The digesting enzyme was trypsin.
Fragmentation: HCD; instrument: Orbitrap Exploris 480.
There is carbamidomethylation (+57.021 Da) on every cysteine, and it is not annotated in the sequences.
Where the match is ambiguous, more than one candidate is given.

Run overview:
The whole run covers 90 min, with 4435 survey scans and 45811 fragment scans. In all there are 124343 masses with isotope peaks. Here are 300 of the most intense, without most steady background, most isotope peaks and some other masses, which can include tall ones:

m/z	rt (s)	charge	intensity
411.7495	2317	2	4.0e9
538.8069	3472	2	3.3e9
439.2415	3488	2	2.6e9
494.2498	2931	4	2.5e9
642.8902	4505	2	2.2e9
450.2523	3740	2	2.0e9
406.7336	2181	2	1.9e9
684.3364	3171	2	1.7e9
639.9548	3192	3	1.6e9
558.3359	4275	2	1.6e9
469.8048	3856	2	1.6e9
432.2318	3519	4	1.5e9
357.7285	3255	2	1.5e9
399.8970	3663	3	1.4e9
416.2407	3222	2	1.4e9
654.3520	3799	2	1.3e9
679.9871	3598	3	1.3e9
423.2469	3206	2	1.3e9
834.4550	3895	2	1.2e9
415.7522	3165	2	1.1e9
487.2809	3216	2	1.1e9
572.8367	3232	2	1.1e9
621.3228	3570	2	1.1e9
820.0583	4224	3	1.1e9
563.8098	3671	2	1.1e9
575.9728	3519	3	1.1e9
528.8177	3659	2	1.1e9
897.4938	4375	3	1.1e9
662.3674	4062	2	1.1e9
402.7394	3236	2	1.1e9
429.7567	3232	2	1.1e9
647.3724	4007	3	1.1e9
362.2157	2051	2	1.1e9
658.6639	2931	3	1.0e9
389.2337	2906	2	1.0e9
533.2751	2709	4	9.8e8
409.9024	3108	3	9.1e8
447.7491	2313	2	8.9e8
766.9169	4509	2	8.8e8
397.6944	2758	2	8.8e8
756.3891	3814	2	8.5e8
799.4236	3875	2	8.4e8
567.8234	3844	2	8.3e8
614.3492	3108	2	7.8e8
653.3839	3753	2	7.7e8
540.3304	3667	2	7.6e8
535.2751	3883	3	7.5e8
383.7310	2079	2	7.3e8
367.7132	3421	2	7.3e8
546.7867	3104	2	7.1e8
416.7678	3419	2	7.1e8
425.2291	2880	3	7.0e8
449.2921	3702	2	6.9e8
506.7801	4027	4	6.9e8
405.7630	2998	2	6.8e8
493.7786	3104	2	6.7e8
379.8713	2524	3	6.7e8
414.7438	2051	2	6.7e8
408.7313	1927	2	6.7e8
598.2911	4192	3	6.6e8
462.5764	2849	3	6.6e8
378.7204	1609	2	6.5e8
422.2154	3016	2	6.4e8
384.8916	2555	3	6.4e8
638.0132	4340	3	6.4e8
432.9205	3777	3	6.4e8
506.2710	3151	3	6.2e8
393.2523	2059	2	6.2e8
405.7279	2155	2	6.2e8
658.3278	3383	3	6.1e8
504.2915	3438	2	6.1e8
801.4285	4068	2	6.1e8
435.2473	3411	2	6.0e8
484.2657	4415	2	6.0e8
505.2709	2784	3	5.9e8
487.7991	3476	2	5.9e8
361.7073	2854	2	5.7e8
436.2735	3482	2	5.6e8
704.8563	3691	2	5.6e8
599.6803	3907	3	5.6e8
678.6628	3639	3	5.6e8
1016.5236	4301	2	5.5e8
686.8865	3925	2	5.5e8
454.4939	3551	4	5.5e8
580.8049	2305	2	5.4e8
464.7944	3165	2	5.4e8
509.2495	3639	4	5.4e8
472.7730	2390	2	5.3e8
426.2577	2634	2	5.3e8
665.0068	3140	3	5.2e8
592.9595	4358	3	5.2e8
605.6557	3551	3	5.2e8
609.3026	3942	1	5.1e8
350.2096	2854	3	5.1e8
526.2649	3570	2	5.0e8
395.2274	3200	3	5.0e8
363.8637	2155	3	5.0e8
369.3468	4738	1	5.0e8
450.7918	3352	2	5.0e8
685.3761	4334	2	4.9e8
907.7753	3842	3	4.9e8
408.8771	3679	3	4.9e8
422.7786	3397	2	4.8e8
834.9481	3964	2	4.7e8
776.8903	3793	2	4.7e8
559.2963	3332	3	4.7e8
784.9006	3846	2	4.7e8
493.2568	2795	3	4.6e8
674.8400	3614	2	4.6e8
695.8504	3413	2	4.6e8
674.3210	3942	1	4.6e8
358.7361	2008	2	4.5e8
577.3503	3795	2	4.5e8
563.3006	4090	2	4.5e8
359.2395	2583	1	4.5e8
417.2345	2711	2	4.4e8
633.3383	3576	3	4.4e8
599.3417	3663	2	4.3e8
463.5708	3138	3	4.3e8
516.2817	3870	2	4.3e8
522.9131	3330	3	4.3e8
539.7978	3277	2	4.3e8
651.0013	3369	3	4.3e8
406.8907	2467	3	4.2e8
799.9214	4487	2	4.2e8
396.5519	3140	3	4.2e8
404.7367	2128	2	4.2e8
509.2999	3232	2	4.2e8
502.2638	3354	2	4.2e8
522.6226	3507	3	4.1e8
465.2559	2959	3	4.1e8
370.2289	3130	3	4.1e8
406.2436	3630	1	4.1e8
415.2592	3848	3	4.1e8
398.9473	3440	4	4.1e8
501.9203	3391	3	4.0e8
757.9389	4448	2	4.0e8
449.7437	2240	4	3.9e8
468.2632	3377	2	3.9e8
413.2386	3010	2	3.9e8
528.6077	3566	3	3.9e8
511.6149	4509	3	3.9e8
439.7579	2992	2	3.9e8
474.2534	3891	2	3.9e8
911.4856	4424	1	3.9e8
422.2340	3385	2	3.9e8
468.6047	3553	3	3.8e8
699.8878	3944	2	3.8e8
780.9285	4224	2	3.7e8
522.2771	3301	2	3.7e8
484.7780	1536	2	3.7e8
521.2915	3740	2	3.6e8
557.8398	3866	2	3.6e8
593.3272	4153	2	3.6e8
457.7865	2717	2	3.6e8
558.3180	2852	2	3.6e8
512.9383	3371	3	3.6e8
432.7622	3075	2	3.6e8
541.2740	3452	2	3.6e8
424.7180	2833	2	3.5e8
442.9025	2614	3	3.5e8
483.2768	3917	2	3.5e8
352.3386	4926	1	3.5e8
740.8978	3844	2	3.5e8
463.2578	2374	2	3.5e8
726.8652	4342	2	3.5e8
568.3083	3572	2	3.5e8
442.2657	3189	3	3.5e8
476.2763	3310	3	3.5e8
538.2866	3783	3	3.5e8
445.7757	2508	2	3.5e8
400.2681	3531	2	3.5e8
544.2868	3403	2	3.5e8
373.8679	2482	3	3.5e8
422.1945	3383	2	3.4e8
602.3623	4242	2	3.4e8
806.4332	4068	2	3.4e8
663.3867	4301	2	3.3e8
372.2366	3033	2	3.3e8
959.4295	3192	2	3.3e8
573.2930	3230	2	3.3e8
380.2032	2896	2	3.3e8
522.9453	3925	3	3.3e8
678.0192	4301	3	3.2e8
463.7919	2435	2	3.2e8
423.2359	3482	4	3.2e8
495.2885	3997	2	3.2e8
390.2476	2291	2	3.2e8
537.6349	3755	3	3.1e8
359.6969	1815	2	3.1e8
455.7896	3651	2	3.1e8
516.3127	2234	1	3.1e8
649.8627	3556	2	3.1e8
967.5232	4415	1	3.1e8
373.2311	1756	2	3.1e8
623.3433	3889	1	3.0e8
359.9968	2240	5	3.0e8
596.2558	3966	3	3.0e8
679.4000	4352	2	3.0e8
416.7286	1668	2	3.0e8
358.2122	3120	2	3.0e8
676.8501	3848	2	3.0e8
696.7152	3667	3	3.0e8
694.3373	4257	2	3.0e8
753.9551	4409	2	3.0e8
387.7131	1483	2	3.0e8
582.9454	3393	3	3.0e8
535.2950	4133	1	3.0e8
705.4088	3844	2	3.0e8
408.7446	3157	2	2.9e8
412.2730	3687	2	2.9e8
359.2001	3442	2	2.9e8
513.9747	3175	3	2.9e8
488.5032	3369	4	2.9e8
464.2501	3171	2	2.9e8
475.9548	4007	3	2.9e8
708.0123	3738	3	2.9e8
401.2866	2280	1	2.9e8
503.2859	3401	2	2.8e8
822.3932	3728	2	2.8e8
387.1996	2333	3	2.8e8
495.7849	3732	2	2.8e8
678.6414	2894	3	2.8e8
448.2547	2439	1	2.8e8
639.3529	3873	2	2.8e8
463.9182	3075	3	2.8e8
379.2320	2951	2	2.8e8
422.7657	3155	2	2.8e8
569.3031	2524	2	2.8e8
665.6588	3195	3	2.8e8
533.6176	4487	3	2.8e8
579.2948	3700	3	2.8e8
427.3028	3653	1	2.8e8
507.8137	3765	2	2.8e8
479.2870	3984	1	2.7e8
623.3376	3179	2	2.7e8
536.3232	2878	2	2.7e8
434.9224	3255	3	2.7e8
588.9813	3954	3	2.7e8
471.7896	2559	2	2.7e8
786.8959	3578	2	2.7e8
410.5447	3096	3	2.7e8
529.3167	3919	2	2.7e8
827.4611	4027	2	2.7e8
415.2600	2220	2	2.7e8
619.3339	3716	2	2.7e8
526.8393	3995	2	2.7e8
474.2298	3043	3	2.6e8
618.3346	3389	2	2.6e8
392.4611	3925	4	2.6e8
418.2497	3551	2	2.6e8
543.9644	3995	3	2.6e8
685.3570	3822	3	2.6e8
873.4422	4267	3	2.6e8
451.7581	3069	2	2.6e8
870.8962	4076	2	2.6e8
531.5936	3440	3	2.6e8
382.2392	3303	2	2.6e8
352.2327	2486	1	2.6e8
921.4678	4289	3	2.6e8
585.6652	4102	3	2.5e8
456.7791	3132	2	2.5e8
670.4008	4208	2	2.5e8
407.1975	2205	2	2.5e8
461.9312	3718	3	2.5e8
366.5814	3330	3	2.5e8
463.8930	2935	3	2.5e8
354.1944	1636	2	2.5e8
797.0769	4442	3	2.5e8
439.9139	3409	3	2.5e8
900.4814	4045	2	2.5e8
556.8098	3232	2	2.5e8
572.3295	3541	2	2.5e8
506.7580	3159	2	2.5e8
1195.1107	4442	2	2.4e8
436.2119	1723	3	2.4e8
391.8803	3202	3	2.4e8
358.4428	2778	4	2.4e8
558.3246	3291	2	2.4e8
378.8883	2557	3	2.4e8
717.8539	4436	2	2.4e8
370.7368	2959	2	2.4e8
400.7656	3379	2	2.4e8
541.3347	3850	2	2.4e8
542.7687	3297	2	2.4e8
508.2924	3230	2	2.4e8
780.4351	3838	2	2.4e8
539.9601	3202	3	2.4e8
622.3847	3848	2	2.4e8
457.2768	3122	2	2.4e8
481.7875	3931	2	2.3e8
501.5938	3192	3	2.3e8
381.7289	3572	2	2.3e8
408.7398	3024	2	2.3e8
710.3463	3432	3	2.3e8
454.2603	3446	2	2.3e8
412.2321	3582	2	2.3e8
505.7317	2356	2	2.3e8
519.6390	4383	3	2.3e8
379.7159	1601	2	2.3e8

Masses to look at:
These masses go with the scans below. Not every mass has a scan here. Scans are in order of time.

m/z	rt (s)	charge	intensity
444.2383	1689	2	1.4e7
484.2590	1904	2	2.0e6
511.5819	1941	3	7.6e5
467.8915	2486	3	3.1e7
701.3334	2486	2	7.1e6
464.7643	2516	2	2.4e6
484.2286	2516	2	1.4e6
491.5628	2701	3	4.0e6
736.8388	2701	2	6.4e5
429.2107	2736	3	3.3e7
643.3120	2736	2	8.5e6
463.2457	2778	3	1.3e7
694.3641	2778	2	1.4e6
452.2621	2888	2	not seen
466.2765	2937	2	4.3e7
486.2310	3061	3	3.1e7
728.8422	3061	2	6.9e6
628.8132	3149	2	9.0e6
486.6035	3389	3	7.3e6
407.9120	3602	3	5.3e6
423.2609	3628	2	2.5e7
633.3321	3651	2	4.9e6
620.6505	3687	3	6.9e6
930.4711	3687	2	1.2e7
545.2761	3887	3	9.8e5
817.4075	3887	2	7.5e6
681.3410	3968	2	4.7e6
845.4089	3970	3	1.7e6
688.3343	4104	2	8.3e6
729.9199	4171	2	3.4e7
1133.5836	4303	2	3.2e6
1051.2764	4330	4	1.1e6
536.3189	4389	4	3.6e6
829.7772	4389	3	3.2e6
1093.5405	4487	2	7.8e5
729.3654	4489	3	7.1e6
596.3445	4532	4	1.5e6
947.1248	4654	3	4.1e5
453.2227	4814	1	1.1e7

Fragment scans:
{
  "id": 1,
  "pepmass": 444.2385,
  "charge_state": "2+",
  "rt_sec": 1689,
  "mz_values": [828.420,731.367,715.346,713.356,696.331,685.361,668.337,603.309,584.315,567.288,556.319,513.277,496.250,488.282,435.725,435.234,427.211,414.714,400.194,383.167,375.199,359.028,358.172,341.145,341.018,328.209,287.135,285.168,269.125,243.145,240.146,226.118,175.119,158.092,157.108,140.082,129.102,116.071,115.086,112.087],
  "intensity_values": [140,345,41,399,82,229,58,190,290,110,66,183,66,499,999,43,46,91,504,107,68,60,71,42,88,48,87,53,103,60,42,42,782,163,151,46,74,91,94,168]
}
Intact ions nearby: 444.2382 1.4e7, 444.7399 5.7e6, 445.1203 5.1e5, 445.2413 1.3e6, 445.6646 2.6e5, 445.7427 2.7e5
Matched peaks:
175.119: y1
375.199: y3
488.282: y4
603.309: y5
731.367: y6
285.168: b2
400.194: b3
513.277: b4
584.315: b5
713.356: b6
157.108: y1-H2O
158.092: y1-NH3
287.135: y2-NH3
358.172: y3-NH3
383.167: b3-NH3
496.250: b4-NH3
567.288: b5-NH3
696.331: b6-NH3
556.319: a5
685.361: a6
435.234: precursor-H2O++
435.725: precursor-NH3++
112.087: Imm-R-NH3
Sequences that fit: {"RQDIAER": "firm, 99%"}

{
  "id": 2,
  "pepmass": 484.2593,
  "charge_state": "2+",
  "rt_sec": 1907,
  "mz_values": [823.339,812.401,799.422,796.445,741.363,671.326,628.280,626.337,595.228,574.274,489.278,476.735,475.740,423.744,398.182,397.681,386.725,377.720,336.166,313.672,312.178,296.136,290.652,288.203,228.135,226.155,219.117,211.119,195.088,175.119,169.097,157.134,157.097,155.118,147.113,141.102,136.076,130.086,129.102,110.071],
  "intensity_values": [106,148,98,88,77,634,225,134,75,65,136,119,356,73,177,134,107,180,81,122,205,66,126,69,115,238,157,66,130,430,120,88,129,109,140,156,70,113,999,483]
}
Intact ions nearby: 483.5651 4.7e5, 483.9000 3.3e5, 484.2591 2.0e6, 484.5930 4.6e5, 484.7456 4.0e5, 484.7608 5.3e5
Matched peaks:
175.119: y1
574.274: y4
671.326: y5
336.166: y5++
799.422: y6
169.097: b2
141.102: a2
110.071: Imm-H
Sequences that fit: {"APKPHFDR": "good, 95%"}

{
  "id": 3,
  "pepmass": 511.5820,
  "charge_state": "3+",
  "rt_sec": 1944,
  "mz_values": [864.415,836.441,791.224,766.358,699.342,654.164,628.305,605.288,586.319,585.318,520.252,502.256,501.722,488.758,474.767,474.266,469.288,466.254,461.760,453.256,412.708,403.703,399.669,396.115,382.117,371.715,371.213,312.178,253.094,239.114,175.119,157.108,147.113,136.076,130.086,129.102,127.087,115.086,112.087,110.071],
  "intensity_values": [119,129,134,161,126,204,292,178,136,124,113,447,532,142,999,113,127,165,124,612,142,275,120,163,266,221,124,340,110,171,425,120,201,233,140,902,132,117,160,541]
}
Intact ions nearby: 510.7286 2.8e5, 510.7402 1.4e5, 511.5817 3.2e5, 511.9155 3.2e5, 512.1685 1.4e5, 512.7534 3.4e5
Matched peaks:
147.113: y1
605.288: y6
628.305: b5
699.342: b6
129.102: y1-H2O
130.086: y1-NH3
501.722: y10-H2O++
127.087: b2-NH3++
112.087: Imm-R-NH3
Sequences that fit: {"RIQDDATQSADNAK": "good, 85%"}

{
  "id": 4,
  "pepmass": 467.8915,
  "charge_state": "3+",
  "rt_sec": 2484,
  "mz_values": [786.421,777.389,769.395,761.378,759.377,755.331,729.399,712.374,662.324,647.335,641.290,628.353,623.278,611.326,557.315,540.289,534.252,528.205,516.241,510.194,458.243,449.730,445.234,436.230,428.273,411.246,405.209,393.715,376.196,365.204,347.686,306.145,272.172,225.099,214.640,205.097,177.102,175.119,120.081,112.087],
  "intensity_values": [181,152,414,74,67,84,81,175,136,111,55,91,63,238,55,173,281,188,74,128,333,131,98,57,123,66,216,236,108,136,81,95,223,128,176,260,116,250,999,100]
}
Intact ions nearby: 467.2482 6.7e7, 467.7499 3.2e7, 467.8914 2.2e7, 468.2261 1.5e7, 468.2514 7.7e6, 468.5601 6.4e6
Matched peaks:
175.119: y1
405.209: y3
534.252: y4
647.335: y5
761.378: y6
225.099: b2
528.205: b5
641.290: b6
755.331: b7
516.241: y4-H2O
510.194: b5-H2O
623.278: b6-H2O
112.087: Imm-R-NH3
Sequences that fit: {"SHSESINIETER": "firm, 99%"}

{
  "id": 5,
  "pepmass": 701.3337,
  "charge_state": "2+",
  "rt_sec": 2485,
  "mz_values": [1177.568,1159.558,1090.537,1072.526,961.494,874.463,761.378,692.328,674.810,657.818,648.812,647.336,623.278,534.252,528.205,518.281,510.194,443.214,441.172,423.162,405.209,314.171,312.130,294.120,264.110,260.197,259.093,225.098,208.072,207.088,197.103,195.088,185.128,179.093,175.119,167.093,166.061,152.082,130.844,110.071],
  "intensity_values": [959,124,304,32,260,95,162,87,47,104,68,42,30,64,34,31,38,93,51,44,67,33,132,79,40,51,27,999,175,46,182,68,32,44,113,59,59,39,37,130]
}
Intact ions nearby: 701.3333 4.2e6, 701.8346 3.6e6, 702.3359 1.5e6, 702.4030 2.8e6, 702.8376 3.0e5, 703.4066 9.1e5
Same neutral mass as scan 4, in a different charge state and at about the same time. Recurring here: scan 4's b2, b5, y1, y3, y4, y5 and y6.
Matched peaks:
175.119: y1
405.209: y3
534.252: y4
647.336: y5
761.378: y6
874.463: y7
961.494: y8
1090.537: y9
1177.568: y10
657.818: y11++
225.098: b2
312.130: b3
441.172: b4
528.205: b5
1072.526: y9-H2O
1159.558: y10-H2O
648.812: y11-H2O++
207.088: b2-H2O
294.120: b3-H2O
423.162: b4-H2O
510.194: b5-H2O
623.278: b6-H2O
197.103: a2
692.328: precursor-H2O++
110.071: Imm-H
Sequences that fit: {"SHSESINIETER": "firm, 99%"}

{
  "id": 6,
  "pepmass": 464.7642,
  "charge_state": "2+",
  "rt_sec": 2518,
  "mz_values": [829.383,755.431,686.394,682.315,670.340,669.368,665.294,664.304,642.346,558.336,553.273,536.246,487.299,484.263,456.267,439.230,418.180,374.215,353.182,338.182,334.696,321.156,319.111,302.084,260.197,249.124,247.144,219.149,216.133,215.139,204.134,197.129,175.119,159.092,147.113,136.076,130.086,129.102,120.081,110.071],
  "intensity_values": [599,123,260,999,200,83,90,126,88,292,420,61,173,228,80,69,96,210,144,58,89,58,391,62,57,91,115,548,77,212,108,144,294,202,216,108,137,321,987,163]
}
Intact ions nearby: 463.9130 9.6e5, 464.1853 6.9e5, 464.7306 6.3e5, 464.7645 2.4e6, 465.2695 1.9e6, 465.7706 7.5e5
Matched peaks:
175.119: y1
374.215: y3
487.299: y4
558.336: y5
686.394: y6
669.368: y6-NH3
353.182: b3-H2O
215.139: a2
Sequences that fit: {"EIQAIAQR": "good, 95%"}

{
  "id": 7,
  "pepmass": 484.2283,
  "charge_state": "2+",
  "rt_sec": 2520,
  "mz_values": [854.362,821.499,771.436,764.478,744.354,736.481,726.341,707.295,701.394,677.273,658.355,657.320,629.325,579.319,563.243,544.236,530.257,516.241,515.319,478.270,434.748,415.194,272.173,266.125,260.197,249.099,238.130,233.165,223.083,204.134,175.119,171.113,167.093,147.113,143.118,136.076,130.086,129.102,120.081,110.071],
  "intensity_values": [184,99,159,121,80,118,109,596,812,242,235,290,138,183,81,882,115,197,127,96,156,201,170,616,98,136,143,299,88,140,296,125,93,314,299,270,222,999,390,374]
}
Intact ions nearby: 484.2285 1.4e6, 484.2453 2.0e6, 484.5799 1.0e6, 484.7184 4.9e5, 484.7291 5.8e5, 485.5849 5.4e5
Matched peaks:
175.119: y1
563.243: y5
707.295: y7
854.362: y8
233.165: a2
120.081: Imm-F
Sequences that fit: {"LFGSSGEDR": "fair, 80%"}
Probably co-isolated: REEELSQTAM[Oxidation]LK (3+), giving y1 147.113, y2 260.197, b3 415.194, y4 478.270, b4 544.236, y5 579.319, b5 657.320, b6 744.354

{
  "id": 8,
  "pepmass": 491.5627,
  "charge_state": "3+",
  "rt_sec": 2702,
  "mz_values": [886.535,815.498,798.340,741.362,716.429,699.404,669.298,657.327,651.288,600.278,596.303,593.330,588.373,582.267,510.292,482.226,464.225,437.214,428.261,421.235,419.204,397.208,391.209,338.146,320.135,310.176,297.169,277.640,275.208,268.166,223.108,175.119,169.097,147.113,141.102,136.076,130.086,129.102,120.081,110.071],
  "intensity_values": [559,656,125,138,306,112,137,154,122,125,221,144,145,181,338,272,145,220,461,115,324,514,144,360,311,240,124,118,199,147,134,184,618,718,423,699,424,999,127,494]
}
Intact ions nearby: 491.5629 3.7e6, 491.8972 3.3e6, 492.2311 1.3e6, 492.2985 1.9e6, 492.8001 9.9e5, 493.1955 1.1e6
Matched peaks:
147.113: y1
310.176: y2
397.208: y3
510.292: y4
657.327: y5
338.146: b3
437.214: b4
600.278: b5
129.102: y1-H2O
130.086: y1-NH3
593.330: y5-CH4SO
320.135: b3-H2O
419.204: b4-H2O
669.298: b6-H2O
798.340: b7-H2O
110.071: Imm-H
136.076: Imm-Y
Sequences that fit: {"EAHVYSEM[Oxidation]ISYK": "firm, 99%"}

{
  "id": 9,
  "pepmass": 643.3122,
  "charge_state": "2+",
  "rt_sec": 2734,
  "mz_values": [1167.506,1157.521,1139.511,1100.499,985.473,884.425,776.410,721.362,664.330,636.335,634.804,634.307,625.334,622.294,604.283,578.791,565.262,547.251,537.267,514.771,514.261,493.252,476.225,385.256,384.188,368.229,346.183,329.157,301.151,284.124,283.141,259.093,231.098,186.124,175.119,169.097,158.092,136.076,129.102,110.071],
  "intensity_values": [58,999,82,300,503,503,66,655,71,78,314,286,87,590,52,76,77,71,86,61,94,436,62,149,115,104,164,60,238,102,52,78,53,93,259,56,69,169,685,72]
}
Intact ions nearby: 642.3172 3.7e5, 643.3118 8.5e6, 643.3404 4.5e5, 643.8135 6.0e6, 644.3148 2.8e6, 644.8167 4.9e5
Matched peaks:
175.119: y1
346.183: y4
493.252: y5
622.294: y6
721.362: y7
884.425: y8
985.473: y9
1100.499: y10
1157.521: y11
186.124: b2
301.151: b3
565.262: b5
664.330: b6
158.092: y1-NH3
329.157: y4-NH3
476.225: y5-NH3
604.283: y6-H2O
1139.511: y11-H2O
169.097: b2-NH3
283.141: b3-H2O
284.124: b3-NH3
384.188: b4-H2O
547.251: b5-H2O
537.267: a5
636.335: a6
634.307: precursor-H2O++
634.804: precursor-NH3++
136.076: Imm-Y
Sequences that fit: {"KGDTYVEFGGGR": "firm, 99%"}

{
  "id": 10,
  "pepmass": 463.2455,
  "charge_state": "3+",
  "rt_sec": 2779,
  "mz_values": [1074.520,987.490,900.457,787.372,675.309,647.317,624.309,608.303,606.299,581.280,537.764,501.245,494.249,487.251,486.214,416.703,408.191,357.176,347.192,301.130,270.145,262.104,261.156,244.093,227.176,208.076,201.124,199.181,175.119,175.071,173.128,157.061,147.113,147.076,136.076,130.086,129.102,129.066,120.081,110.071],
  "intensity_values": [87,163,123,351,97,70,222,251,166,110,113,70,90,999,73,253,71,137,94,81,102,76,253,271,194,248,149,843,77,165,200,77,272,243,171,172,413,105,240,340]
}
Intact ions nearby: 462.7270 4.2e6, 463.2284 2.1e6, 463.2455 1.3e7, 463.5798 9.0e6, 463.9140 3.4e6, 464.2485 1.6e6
Matched peaks:
147.113: y1
261.156: y2
487.251: y4
624.309: y5
787.372: y6
900.457: y7
987.490: y8
494.249: y8++
1074.520: y9
537.764: y9++
581.280: y10++
227.176: b2
129.102: y1-H2O
130.086: y1-NH3
606.299: y5-H2O
199.181: a2
147.076: SS-CO internal
157.061: SS-H2O internal
173.128: LS-CO internal
175.071: SS internal
201.124: LS internal
244.093: EN internal
262.104: SSS internal
301.130: YH internal
501.245: SIYH internal
110.071: Imm-H
136.076: Imm-Y
Sequences that fit: {"ILSSSIYHPENK": "firm, 99%"}

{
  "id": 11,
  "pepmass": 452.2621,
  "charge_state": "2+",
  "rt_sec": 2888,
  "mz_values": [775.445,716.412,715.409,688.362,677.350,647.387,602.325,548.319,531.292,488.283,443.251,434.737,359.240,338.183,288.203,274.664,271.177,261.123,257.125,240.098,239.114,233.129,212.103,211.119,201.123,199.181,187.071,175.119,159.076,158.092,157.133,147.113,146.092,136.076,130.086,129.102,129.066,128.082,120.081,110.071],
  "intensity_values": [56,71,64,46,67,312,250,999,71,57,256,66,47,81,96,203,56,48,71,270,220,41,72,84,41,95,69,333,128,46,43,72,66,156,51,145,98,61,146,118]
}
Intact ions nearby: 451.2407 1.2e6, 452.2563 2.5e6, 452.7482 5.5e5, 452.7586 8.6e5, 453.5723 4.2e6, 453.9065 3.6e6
Matched peaks:
147.113: y1
677.350: y7
129.102: y1-H2O
130.086: y1-NH3
602.325: y6-H2O
199.181: a2
443.251: precursor-H2O++
Sequences that fit: {"LLGSIADSK": "fair, 75%"}

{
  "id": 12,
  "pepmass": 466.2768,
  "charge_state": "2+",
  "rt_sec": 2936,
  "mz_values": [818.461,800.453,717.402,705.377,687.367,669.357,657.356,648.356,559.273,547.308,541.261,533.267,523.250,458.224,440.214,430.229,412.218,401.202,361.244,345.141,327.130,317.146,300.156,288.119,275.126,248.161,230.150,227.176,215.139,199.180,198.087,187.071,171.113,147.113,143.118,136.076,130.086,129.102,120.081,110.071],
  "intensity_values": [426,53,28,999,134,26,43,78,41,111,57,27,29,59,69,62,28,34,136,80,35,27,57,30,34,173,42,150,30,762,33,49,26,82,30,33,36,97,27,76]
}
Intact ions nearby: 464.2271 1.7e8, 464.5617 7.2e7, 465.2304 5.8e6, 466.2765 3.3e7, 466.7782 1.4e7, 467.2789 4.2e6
Matched peaks:
147.113: y1
248.161: y2
361.244: y3
547.308: y5
648.356: y6
705.377: y7
818.461: y8
227.176: b2
129.102: y1-H2O
130.086: y1-NH3
230.150: y2-H2O
687.367: y7-H2O
800.453: y8-H2O
199.180: a2
143.118: LG-CO internal
171.113: LG internal
187.071: GE internal
215.139: LT internal
288.119: TGE internal
300.156: GEL internal
345.141: GTGE internal
401.202: TGEL internal
Sequences that fit: {"ILGTGELTK": "firm, 99%"}

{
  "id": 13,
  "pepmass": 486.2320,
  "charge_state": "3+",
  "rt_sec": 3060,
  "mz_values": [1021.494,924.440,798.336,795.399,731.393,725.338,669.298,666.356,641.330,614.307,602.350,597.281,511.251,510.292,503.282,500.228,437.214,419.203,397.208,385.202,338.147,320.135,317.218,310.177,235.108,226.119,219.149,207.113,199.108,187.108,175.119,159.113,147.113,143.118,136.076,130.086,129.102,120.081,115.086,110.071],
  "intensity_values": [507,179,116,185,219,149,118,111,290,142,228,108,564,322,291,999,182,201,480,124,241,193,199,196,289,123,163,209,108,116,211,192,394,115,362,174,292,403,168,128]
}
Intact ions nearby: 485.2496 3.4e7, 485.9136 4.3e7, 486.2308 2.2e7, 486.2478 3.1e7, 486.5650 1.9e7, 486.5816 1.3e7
Compared with scan 8, this peptide measures about 15.99 Da lighter. The peaks in common include scan 8's b3, b4, y1, y2, y3 and y4. Shifted by that mass: that scan's y5 to 641.330.
Matched peaks:
147.113: y1
310.177: y2
397.208: y3
199.108: y3++
510.292: y4
641.330: y5
338.147: b3
437.214: b4
129.102: y1-H2O
130.086: y1-NH3
320.135: b3-H2O
419.203: b4-H2O
669.298: b6-H2O
798.336: b7-H2O
110.071: Imm-H
136.076: Imm-Y
Sequences that fit: {"EAHVYSEMISYK": "firm, 99%"}
Probably co-isolated: RPMDPQEVADGLK (3+), giving y3 317.218, b3 385.202, b4 500.228, y5 503.282, b5 597.281, y6 602.350, b6 725.338, y7 731.393

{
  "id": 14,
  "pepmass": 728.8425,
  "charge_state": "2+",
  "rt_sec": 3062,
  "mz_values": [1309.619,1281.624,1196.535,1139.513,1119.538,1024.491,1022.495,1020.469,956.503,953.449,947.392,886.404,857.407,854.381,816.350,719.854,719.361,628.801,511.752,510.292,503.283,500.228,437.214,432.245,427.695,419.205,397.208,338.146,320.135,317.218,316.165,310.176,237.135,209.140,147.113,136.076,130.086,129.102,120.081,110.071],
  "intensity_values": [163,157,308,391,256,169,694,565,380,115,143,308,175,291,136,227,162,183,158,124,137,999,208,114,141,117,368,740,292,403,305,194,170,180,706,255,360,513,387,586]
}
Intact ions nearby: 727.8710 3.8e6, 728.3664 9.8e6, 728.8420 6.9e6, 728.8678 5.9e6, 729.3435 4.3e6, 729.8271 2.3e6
Same neutral mass as scan 13, in a different charge state and at about the same time. The peaks in common include that scan's b3, b4, y1, y2, y3 and y4.
Matched peaks:
147.113: y1
310.176: y2
397.208: y3
510.292: y4
857.407: y7
1020.469: y8
1119.538: y9
628.801: y10++
338.146: b3
437.214: b4
816.350: b7
947.392: b8
129.102: y1-H2O
130.086: y1-NH3
1309.619: y11-H2O
320.135: b3-H2O
419.205: b4-H2O
209.140: HV-CO internal
237.135: HV internal
110.071: Imm-H
136.076: Imm-Y
Sequences that fit: {"EAHVYSEMISYK": "firm, 99%"}
Probably co-isolated: RPMDPQEVADGLK (2+), giving y3 317.218, y4 432.245, b4 500.228, y5 503.283, b7 854.381, b8 953.449, y9 956.503, b9 1024.491, b10 1139.513, b11 1196.535

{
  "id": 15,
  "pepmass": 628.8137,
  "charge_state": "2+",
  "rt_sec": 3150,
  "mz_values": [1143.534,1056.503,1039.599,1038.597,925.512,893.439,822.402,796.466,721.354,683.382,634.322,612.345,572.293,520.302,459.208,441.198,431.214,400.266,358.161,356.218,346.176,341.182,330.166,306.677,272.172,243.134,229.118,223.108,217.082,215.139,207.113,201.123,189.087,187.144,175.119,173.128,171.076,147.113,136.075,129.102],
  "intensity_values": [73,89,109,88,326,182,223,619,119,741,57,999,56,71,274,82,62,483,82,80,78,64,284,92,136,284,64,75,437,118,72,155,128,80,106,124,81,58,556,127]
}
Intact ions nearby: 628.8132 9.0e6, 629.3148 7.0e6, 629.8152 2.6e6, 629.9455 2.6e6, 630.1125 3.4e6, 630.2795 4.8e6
Matched peaks:
147.113: y1
634.322: y5
721.354: y6
822.402: y7
893.439: y8
1056.503: y9
1143.534: y10
201.123: b2
129.102: y1-H2O
346.176: b3-H2O
173.128: a2
136.075: Imm-Y
Sequences that fit: {"LSYATSMENIK": "firm, 99%"}

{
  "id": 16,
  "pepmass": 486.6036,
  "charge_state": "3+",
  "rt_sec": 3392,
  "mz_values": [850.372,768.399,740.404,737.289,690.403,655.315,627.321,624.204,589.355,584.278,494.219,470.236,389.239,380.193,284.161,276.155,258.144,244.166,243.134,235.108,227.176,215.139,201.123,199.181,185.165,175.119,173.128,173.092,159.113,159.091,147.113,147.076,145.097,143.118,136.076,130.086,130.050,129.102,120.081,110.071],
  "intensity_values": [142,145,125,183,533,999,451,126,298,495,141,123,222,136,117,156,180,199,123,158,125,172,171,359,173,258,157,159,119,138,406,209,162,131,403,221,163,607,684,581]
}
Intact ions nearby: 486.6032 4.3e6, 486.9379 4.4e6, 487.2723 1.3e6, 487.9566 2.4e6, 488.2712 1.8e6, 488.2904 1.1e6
Matched peaks:
147.113: y1
276.155: y2
389.239: y3
589.355: y5
690.403: y6
470.236: b4
584.278: b6
655.315: b7
768.399: b8
129.102: y1-H2O
130.086: y1-NH3
258.144: y2-H2O
627.321: a7
740.404: a8
Sequences that fit: {"TRPDGGALTSILEK": "firm, 99%"}

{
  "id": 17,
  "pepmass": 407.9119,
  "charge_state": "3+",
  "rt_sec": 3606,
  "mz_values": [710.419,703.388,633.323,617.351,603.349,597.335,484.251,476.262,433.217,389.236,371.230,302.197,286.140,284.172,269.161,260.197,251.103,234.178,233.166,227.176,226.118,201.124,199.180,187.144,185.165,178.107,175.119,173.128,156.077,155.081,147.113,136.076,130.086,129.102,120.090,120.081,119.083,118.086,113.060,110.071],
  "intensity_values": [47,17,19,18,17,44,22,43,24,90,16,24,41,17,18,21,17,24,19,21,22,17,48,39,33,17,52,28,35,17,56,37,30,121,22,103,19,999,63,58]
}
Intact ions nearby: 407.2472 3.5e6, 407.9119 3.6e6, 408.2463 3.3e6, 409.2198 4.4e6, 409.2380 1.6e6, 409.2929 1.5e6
Matched peaks:
147.113: y1
284.172: y2
178.107: y3++
484.251: y4
597.335: y5
710.419: y6
227.176: b2
129.102: y1-H2O
130.086: y1-NH3
199.180: a2
110.071: Imm-H
Sequences that fit: {"ILDGILLEAHK": "firm, 99%"}

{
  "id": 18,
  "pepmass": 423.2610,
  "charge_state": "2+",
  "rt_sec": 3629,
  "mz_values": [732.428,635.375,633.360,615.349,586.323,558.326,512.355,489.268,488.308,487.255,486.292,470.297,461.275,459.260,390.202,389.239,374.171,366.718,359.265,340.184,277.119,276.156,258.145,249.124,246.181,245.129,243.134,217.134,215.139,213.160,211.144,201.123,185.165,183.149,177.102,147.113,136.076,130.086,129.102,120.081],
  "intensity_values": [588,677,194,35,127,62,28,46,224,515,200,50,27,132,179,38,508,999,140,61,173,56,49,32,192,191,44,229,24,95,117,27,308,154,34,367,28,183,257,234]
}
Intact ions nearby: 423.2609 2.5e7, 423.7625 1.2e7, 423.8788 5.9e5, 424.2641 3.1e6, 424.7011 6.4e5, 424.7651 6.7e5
Matched peaks:
147.113: y1
246.181: y2
359.265: y3
488.308: y4
635.375: y5
732.428: y6
366.718: y6++
211.144: b2
487.255: b4
129.102: y1-H2O
130.086: y1-NH3
470.297: y4-H2O
183.149: a2
459.260: a4
185.165: IV-CO internal
213.160: IV internal
215.139: EI-CO internal
217.134: PF-CO internal
243.134: EI internal
245.129: PF internal
249.124: FE-CO internal
277.119: FE internal
374.171: PFE internal
390.202: FEI internal
489.268: FEIV internal
586.323: PFEIV internal
120.081: Imm-F
Sequences that fit: {"LPFEIVK": "firm, 99%"}

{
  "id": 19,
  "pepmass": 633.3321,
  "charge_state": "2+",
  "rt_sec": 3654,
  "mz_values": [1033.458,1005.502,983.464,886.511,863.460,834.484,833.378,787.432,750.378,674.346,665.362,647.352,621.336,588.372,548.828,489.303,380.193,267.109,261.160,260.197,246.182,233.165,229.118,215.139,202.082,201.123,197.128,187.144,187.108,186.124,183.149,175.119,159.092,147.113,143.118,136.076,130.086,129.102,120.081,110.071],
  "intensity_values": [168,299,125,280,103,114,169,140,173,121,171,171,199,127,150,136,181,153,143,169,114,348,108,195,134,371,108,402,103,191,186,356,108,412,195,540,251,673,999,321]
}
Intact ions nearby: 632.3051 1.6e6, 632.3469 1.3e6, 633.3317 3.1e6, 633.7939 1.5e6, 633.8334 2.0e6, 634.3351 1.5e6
Matched peaks:
147.113: y1
260.197: y2
674.346: y6
787.432: y7
1005.502: y9
261.160: b2
129.102: y1-H2O
130.086: y1-NH3
233.165: a2
120.081: Imm-F
Sequences that fit: {"IFSMLNNADIK": "firm, 99%"}

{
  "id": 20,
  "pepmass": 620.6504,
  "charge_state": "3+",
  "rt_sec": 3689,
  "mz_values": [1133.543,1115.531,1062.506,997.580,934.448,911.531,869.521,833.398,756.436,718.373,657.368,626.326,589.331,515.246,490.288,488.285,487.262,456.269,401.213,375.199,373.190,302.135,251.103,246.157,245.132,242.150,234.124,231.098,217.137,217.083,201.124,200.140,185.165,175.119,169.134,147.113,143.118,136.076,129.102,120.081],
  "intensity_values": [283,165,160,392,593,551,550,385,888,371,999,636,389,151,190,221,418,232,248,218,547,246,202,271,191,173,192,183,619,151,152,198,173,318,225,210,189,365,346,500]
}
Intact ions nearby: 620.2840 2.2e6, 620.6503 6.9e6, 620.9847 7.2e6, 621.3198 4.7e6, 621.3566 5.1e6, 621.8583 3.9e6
Matched peaks:
175.119: y1
246.157: y2
375.199: y3
488.285: y4
589.331: y5
718.373: y6
833.398: y7
934.448: y8
1062.506: y9
1133.543: y10
515.246: b6
1115.531: y10-H2O
302.135: TEA internal
Sequences that fit: {"GGVTEAVIAQTDETLEAR": "firm, 99%"}
Probably co-isolated: MIQIVGIGPGTR (2+), giving b2 245.132, b3 373.190, y5 487.262, y7 657.368, y8 756.436, y9 869.521, y10 997.580

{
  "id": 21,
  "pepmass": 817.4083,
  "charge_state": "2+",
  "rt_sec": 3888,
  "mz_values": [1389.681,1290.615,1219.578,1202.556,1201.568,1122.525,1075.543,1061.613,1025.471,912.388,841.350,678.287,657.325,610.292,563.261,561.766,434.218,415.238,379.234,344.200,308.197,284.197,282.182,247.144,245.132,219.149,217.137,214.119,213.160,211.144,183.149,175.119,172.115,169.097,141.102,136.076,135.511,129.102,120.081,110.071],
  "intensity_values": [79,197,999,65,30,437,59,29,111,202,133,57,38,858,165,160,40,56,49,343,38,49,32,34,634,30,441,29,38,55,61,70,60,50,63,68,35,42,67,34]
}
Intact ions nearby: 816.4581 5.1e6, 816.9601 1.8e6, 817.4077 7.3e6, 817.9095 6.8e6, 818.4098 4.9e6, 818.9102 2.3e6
Matched peaks:
175.119: y1
434.218: y3
563.261: y4
678.287: y5
841.350: y6
912.388: y7
1025.471: y8
1122.525: y9
561.766: y9++
1219.578: y10
610.292: y10++
1290.615: y11
1389.681: y12
245.132: b2
344.200: b3
415.238: b4
1201.568: y10-H2O
1202.556: y10-NH3
217.137: a2
141.102: AP-CO internal
169.097: AP internal
183.149: PL-CO internal
211.144: PL internal
213.160: LV internal
282.182: PLA internal
284.197: LVA internal
308.197: PPL internal
379.234: APPL internal
657.325: PPLAYD internal
136.076: Imm-Y
Sequences that fit: {"MLVAPPLAYDEQMR": "firm, 99%"}

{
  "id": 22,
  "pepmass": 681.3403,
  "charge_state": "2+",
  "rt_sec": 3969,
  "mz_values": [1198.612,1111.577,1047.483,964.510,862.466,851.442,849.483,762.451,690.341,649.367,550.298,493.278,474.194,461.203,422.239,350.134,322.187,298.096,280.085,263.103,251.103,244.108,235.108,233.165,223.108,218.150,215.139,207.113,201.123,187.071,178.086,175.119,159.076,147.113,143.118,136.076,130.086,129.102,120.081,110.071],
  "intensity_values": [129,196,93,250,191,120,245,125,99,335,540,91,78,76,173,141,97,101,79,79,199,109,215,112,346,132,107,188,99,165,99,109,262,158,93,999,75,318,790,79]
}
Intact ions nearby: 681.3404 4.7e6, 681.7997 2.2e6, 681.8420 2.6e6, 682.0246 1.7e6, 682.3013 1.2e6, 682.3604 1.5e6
Matched peaks:
147.113: y1
218.150: y2
422.239: y4
493.278: y5
550.298: y6
649.367: y7
762.451: y8
849.483: y9
964.510: y10
1111.577: y11
1198.612: y12
251.103: b2
129.102: y1-H2O
130.086: y1-NH3
201.123: y2-NH3
223.108: a2
207.113: SF-CO internal
235.108: SF internal
263.103: FD internal
350.134: SFD internal
120.081: Imm-F
136.076: Imm-Y
Sequences that fit: {"YSFDSLVGAGFAK": "firm, 99%"}

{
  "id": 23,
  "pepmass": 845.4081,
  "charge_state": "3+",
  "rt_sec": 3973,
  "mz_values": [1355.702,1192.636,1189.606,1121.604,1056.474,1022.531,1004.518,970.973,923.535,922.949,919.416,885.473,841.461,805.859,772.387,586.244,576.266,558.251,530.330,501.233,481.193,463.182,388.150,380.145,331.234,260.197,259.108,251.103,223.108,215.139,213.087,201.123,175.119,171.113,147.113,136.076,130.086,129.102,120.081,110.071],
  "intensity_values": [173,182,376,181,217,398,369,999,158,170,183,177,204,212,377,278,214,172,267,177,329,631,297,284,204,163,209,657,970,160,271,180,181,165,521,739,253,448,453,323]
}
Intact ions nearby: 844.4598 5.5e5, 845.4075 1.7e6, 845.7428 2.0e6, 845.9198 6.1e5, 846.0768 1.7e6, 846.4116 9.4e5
Matched peaks:
147.113: y1
260.197: y2
331.234: y3
772.387: y6
885.473: y7
1022.531: y8
1121.604: y9
1192.636: y10
1355.702: y11
970.973: y18++
251.103: b2
380.145: b3
481.193: b4
129.102: y1-H2O
130.086: y1-NH3
1004.518: y8-H2O
463.182: b4-H2O
576.266: b5-H2O
223.108: a2
171.113: AV internal
215.139: TL internal
110.071: Imm-H
136.076: Imm-Y
Sequences that fit: {"SYETLPGGGTTDYAVHIYYDALK": "firm, 99%"}

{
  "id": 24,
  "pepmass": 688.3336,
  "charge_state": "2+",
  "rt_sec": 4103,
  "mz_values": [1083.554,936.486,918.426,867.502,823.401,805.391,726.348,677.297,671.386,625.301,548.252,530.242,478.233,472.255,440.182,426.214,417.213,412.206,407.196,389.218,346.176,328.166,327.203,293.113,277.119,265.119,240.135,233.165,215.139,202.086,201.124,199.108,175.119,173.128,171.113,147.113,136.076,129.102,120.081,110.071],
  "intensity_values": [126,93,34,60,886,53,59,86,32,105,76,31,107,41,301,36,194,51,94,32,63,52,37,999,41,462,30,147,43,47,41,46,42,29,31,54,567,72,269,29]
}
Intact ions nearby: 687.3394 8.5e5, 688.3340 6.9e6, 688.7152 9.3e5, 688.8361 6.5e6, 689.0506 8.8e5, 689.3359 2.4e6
Matched peaks:
147.113: y1
407.196: y3
478.233: y4
625.301: y5
726.348: y6
823.401: y7
412.206: y7++
936.486: y8
1083.554: y9
293.113: b2
440.182: b3
129.102: y1-H2O
805.391: y7-H2O
265.119: a2
171.113: PT-CO internal
199.108: PT internal
277.119: EF internal
328.166: PTF-H2O internal
346.176: PTF internal
417.213: PTFA internal
548.252: PTFAM internal
677.297: PTFAME internal
120.081: Imm-F
136.076: Imm-Y
Sequences that fit: {"YEFIPTFAMEK": "firm, 99%"}

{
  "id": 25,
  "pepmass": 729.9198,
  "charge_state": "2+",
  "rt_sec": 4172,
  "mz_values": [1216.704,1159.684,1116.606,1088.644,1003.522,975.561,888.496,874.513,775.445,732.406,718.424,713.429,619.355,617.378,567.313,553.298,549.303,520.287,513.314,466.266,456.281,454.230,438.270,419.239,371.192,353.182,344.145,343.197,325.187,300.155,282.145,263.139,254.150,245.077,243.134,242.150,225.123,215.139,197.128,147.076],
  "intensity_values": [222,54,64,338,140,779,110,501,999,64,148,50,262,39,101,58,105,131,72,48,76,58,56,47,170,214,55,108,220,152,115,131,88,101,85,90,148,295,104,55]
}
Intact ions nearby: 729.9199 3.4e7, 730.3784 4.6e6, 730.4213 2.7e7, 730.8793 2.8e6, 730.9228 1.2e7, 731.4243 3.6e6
Matched peaks:
263.139: y2
419.239: y3
520.287: y4
619.355: y5
718.424: y6
775.445: y7
874.513: y8
975.561: y9
1088.644: y10
1159.684: y11
1216.704: y12
243.134: b2
300.155: b3
371.192: b4
225.123: b2-H2O
282.145: b3-H2O
353.182: b4-H2O
466.266: b5-H2O
567.313: b6-H2O
215.139: a2
343.197: a4
242.150: IGA internal
Sequences that fit: {"EIGALTVGVVTRPF": "tentative, 50%", "ELGALTVGVVTRPF": "tentative, 50%"}
The I/L forms fit the peaks equally well.

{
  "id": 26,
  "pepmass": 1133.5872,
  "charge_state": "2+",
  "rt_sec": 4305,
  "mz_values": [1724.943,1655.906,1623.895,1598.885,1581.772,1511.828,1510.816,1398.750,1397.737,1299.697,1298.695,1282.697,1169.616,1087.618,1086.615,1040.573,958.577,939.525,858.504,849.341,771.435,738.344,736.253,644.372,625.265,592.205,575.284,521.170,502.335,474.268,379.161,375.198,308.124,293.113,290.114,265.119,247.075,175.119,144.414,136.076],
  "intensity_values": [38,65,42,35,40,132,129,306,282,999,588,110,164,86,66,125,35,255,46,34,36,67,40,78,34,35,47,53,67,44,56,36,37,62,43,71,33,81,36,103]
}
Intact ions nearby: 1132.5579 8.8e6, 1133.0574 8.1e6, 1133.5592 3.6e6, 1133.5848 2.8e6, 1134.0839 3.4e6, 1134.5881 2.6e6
Matched peaks:
175.119: y1
502.335: y4
771.435: y7
939.525: y9
1040.573: y10
1169.616: y11
1282.697: y12
1397.737: y13
1510.816: y14
1623.895: y15
1724.943: y16
308.124: b3
379.161: b4
290.114: b3-H2O
625.265: b6-H2O
738.344: b7-H2O
136.076: Imm-Y
1398.750: y13 iso1
1511.828: y14 iso1
Sequences that fit: {"GSYAYTLIDIETPAGPDIITR": "firm, 99%"}
Probably co-isolated: EYMDAGSLVPDEVTIGIVAER (2+), giving b2 293.113, y3 375.198, y4 474.268, y6 644.372, y8 858.504, y10 1086.615, y12 1298.695

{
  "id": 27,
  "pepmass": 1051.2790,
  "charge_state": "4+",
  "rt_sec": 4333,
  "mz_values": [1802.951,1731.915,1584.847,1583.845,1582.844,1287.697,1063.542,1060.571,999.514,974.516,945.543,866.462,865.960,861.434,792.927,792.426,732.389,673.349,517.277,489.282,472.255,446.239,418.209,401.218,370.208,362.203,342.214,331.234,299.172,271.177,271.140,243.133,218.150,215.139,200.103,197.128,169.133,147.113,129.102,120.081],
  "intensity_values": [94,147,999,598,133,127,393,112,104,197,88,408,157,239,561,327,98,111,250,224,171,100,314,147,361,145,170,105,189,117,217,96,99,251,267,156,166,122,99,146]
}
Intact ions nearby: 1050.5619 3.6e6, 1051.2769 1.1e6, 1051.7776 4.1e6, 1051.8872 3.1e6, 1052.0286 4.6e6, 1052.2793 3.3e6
Matched peaks:
147.113: y1
362.203: y3
732.389: y6
861.434: y7
974.516: y8
243.133: b2
129.102: y1-H2O
215.139: a2
120.081: Imm-F
Sequences that fit: {"ELPPPMLHPGTLKPCTIEDLQPVFCDELIEQELNTK": "tentative, 60%"}
Probably co-isolated: GAAVAFPAQNLDNTLGEVLAK (2+), giving b3 200.103, y2 218.150, b4 299.172, y3 331.234, b5 370.208, b6 517.277, y15 1582.844

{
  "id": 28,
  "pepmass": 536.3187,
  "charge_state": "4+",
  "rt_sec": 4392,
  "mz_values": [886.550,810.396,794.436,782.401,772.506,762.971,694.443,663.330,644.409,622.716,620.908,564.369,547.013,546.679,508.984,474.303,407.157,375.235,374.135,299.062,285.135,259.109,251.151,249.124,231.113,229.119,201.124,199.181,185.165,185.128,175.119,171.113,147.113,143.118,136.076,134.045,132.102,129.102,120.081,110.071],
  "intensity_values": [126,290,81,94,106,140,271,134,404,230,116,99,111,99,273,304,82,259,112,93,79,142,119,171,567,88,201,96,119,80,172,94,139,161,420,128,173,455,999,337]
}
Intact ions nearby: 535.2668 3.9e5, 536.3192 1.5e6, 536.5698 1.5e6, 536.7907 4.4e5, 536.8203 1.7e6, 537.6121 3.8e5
Matched peaks:
175.119: y1
375.235: y3
474.303: y4
644.409: y6
772.506: y7
886.550: y8
564.369: y10++
620.908: y11++
694.443: y12++
762.971: y13++
508.984: y13+++
546.679: y14+++
622.716: y16+++
259.109: b2-H2O
374.135: b3-H2O
249.124: a2
143.118: GI-CO internal
171.113: GI internal
201.124: LS internal
229.119: DL internal
251.151: LH internal
285.135: HF internal
110.071: Imm-H
120.081: Imm-F
547.013: y14+++ iso1
Sequences that fit: {"EFDLLHFLLKNKGIVLSR": "firm, 99%"}

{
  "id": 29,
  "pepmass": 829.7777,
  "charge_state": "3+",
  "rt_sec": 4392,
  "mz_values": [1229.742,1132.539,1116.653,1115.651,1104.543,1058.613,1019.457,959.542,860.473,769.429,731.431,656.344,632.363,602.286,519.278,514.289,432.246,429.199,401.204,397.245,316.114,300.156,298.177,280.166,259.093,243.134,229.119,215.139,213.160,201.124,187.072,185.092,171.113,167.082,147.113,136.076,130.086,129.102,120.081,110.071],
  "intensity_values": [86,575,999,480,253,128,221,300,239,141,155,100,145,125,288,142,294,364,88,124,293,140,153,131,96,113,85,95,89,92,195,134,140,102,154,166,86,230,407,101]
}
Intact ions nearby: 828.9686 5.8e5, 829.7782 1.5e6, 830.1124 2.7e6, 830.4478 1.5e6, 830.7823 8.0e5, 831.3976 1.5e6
Matched peaks:
147.113: y1
432.246: y4
519.278: y5
632.363: y6
731.431: y7
860.473: y8
959.542: y9
1058.613: y10
1019.457: b9
1132.539: b10
129.102: y1-H2O
130.086: y1-NH3
1104.543: a10
280.166: IPS-H2O internal
298.177: IPS internal
300.156: EGI internal
397.245: PSLV internal
136.076: Imm-Y
Sequences that fit: {"VNADNRYEGIPSLVVEVLSPSTK": "good, 90%"}

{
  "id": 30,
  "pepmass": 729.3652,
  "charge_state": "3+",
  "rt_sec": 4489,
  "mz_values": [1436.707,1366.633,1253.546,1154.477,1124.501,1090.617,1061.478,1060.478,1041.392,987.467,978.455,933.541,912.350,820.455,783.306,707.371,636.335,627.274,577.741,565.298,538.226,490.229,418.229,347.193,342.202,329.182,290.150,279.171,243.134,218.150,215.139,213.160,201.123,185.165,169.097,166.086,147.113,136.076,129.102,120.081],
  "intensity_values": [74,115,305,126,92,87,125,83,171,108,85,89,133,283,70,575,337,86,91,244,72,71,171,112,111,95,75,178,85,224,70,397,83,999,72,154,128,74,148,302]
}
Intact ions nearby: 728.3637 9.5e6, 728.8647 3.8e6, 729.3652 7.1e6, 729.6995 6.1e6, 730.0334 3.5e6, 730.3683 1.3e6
Matched peaks:
147.113: y1
218.150: y2
347.193: y3
418.229: y4
565.298: y5
636.335: y6
707.371: y7
820.455: y8
933.541: y9
1436.707: y13
987.467: y18++
213.160: b2
342.202: b3
1124.501: b10
1253.546: b11
627.274: b11++
1366.633: b12
129.102: y1-H2O
201.123: y2-NH3
329.182: y3-H2O
978.455: y18-H2O++
185.165: a2
215.139: IE-CO internal
243.134: IE internal
290.150: AAF internal
120.081: Imm-F
Sequences that fit: {"VIEVDGHNMEELLAAFAEAK": "firm, 99%"}

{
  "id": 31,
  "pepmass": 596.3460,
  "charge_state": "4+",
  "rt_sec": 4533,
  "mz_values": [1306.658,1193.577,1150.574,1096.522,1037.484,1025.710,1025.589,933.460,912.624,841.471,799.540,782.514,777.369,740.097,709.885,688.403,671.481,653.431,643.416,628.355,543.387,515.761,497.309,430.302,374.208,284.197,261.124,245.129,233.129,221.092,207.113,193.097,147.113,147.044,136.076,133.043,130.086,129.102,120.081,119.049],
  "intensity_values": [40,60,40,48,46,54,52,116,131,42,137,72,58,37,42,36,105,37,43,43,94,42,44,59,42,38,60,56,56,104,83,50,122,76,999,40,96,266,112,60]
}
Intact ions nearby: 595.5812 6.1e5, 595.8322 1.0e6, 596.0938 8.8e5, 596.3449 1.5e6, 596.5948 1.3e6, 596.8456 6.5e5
Matched peaks:
147.113: y1
430.302: y4
543.387: y5
671.481: y6
799.540: y7
912.624: y8
1025.710: y9
643.416: y11++
740.097: y19+++
221.092: b2
1096.522: b9
1193.577: b10
129.102: y1-H2O
130.086: y1-NH3
782.514: y7-NH3
193.097: a2
233.129: PY-CO internal
261.124: PY internal
284.197: LGL internal
374.208: LPY internal
120.081: Imm-F
133.043: Imm-C(cam)
136.076: Imm-Y
Sequences that fit: {"YGVCFERALPYLIQKLGLLK selected as M+1": "good, 90%"}

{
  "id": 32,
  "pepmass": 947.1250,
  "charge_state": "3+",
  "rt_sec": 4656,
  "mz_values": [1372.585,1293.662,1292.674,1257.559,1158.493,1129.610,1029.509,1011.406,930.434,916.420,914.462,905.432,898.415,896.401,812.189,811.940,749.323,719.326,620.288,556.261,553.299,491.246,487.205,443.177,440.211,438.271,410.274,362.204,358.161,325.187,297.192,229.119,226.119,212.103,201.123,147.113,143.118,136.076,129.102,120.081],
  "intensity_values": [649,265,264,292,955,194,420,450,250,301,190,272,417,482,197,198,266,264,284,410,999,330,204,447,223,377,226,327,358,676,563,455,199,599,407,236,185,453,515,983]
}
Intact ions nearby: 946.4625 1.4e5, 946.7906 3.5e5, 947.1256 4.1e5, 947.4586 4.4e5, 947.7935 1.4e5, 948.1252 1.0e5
Matched peaks:
147.113: y1
362.204: y3
491.246: y4
620.288: y5
749.323: y6
896.401: y7
1158.493: y9
1257.559: y10
1372.585: y11
905.432: y16++
229.119: b2
358.161: b3
916.420: b9
1029.509: b10
129.102: y1-H2O
898.415: b9-H2O
201.123: a2
212.103: PGG internal
325.187: LPGG internal
438.271: PGGLI internal
553.299: PGGLID internal
120.081: Imm-F
Sequences that fit: {"VEEAGDTTLLPGGLIDVFDFEEENTK selected as M+1": "firm, 99%"}

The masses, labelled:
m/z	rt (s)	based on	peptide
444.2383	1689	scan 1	RQDIAER
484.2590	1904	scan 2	APKPHFDR
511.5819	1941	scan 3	RIQDDATQSADNAK
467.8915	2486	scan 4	SHSESINIETER
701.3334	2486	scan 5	SHSESINIETER
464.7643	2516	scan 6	EIQAIAQR
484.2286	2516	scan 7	LFGSSGEDR (uncertain)
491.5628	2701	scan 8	EAHVYSEM[Oxidation]ISYK
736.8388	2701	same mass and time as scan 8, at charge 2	EAHVYSEM[Oxidation]ISYK
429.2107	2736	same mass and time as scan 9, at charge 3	KGDTYVEFGGGR
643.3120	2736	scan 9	KGDTYVEFGGGR
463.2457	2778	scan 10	ILSSSIYHPENK
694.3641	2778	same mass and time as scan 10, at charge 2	ILSSSIYHPENK
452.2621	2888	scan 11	LLGSIADSK (uncertain)
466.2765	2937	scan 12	ILGTGELTK
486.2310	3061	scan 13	EAHVYSEMISYK
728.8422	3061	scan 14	EAHVYSEMISYK
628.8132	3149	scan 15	LSYATSMENIK
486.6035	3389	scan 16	TRPDGGALTSILEK
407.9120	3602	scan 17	ILDGILLEAHK
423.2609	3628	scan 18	LPFEIVK
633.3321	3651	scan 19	IFSMLNNADIK
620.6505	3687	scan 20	GGVTEAVIAQTDETLEAR
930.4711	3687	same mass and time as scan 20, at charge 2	GGVTEAVIAQTDETLEAR
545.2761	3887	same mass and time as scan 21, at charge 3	MLVAPPLAYDEQMR
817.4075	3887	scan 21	MLVAPPLAYDEQMR
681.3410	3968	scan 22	YSFDSLVGAGFAK
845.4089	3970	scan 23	SYETLPGGGTTDYAVHIYYDALK
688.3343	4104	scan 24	YEFIPTFAMEK
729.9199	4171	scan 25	EIGALTVGVVTRPF (I or L uncertain)
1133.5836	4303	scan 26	GSYAYTLIDIETPAGPDIITR
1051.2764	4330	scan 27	ELPPPMLHPGTLKPCTIEDLQPVFCDELIEQELNTK (uncertain)
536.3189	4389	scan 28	EFDLLHFLLKNKGIVLSR
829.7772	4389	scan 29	VNADNRYEGIPSLVVEVLSPSTK
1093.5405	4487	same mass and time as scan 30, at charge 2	VIEVDGHNMEELLAAFAEAK
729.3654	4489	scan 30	VIEVDGHNMEELLAAFAEAK
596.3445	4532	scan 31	YGVCFERALPYLIQKLGLLK selected as M+1
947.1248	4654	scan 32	VEEAGDTTLLPGGLIDVFDFEEENTK selected as M+1
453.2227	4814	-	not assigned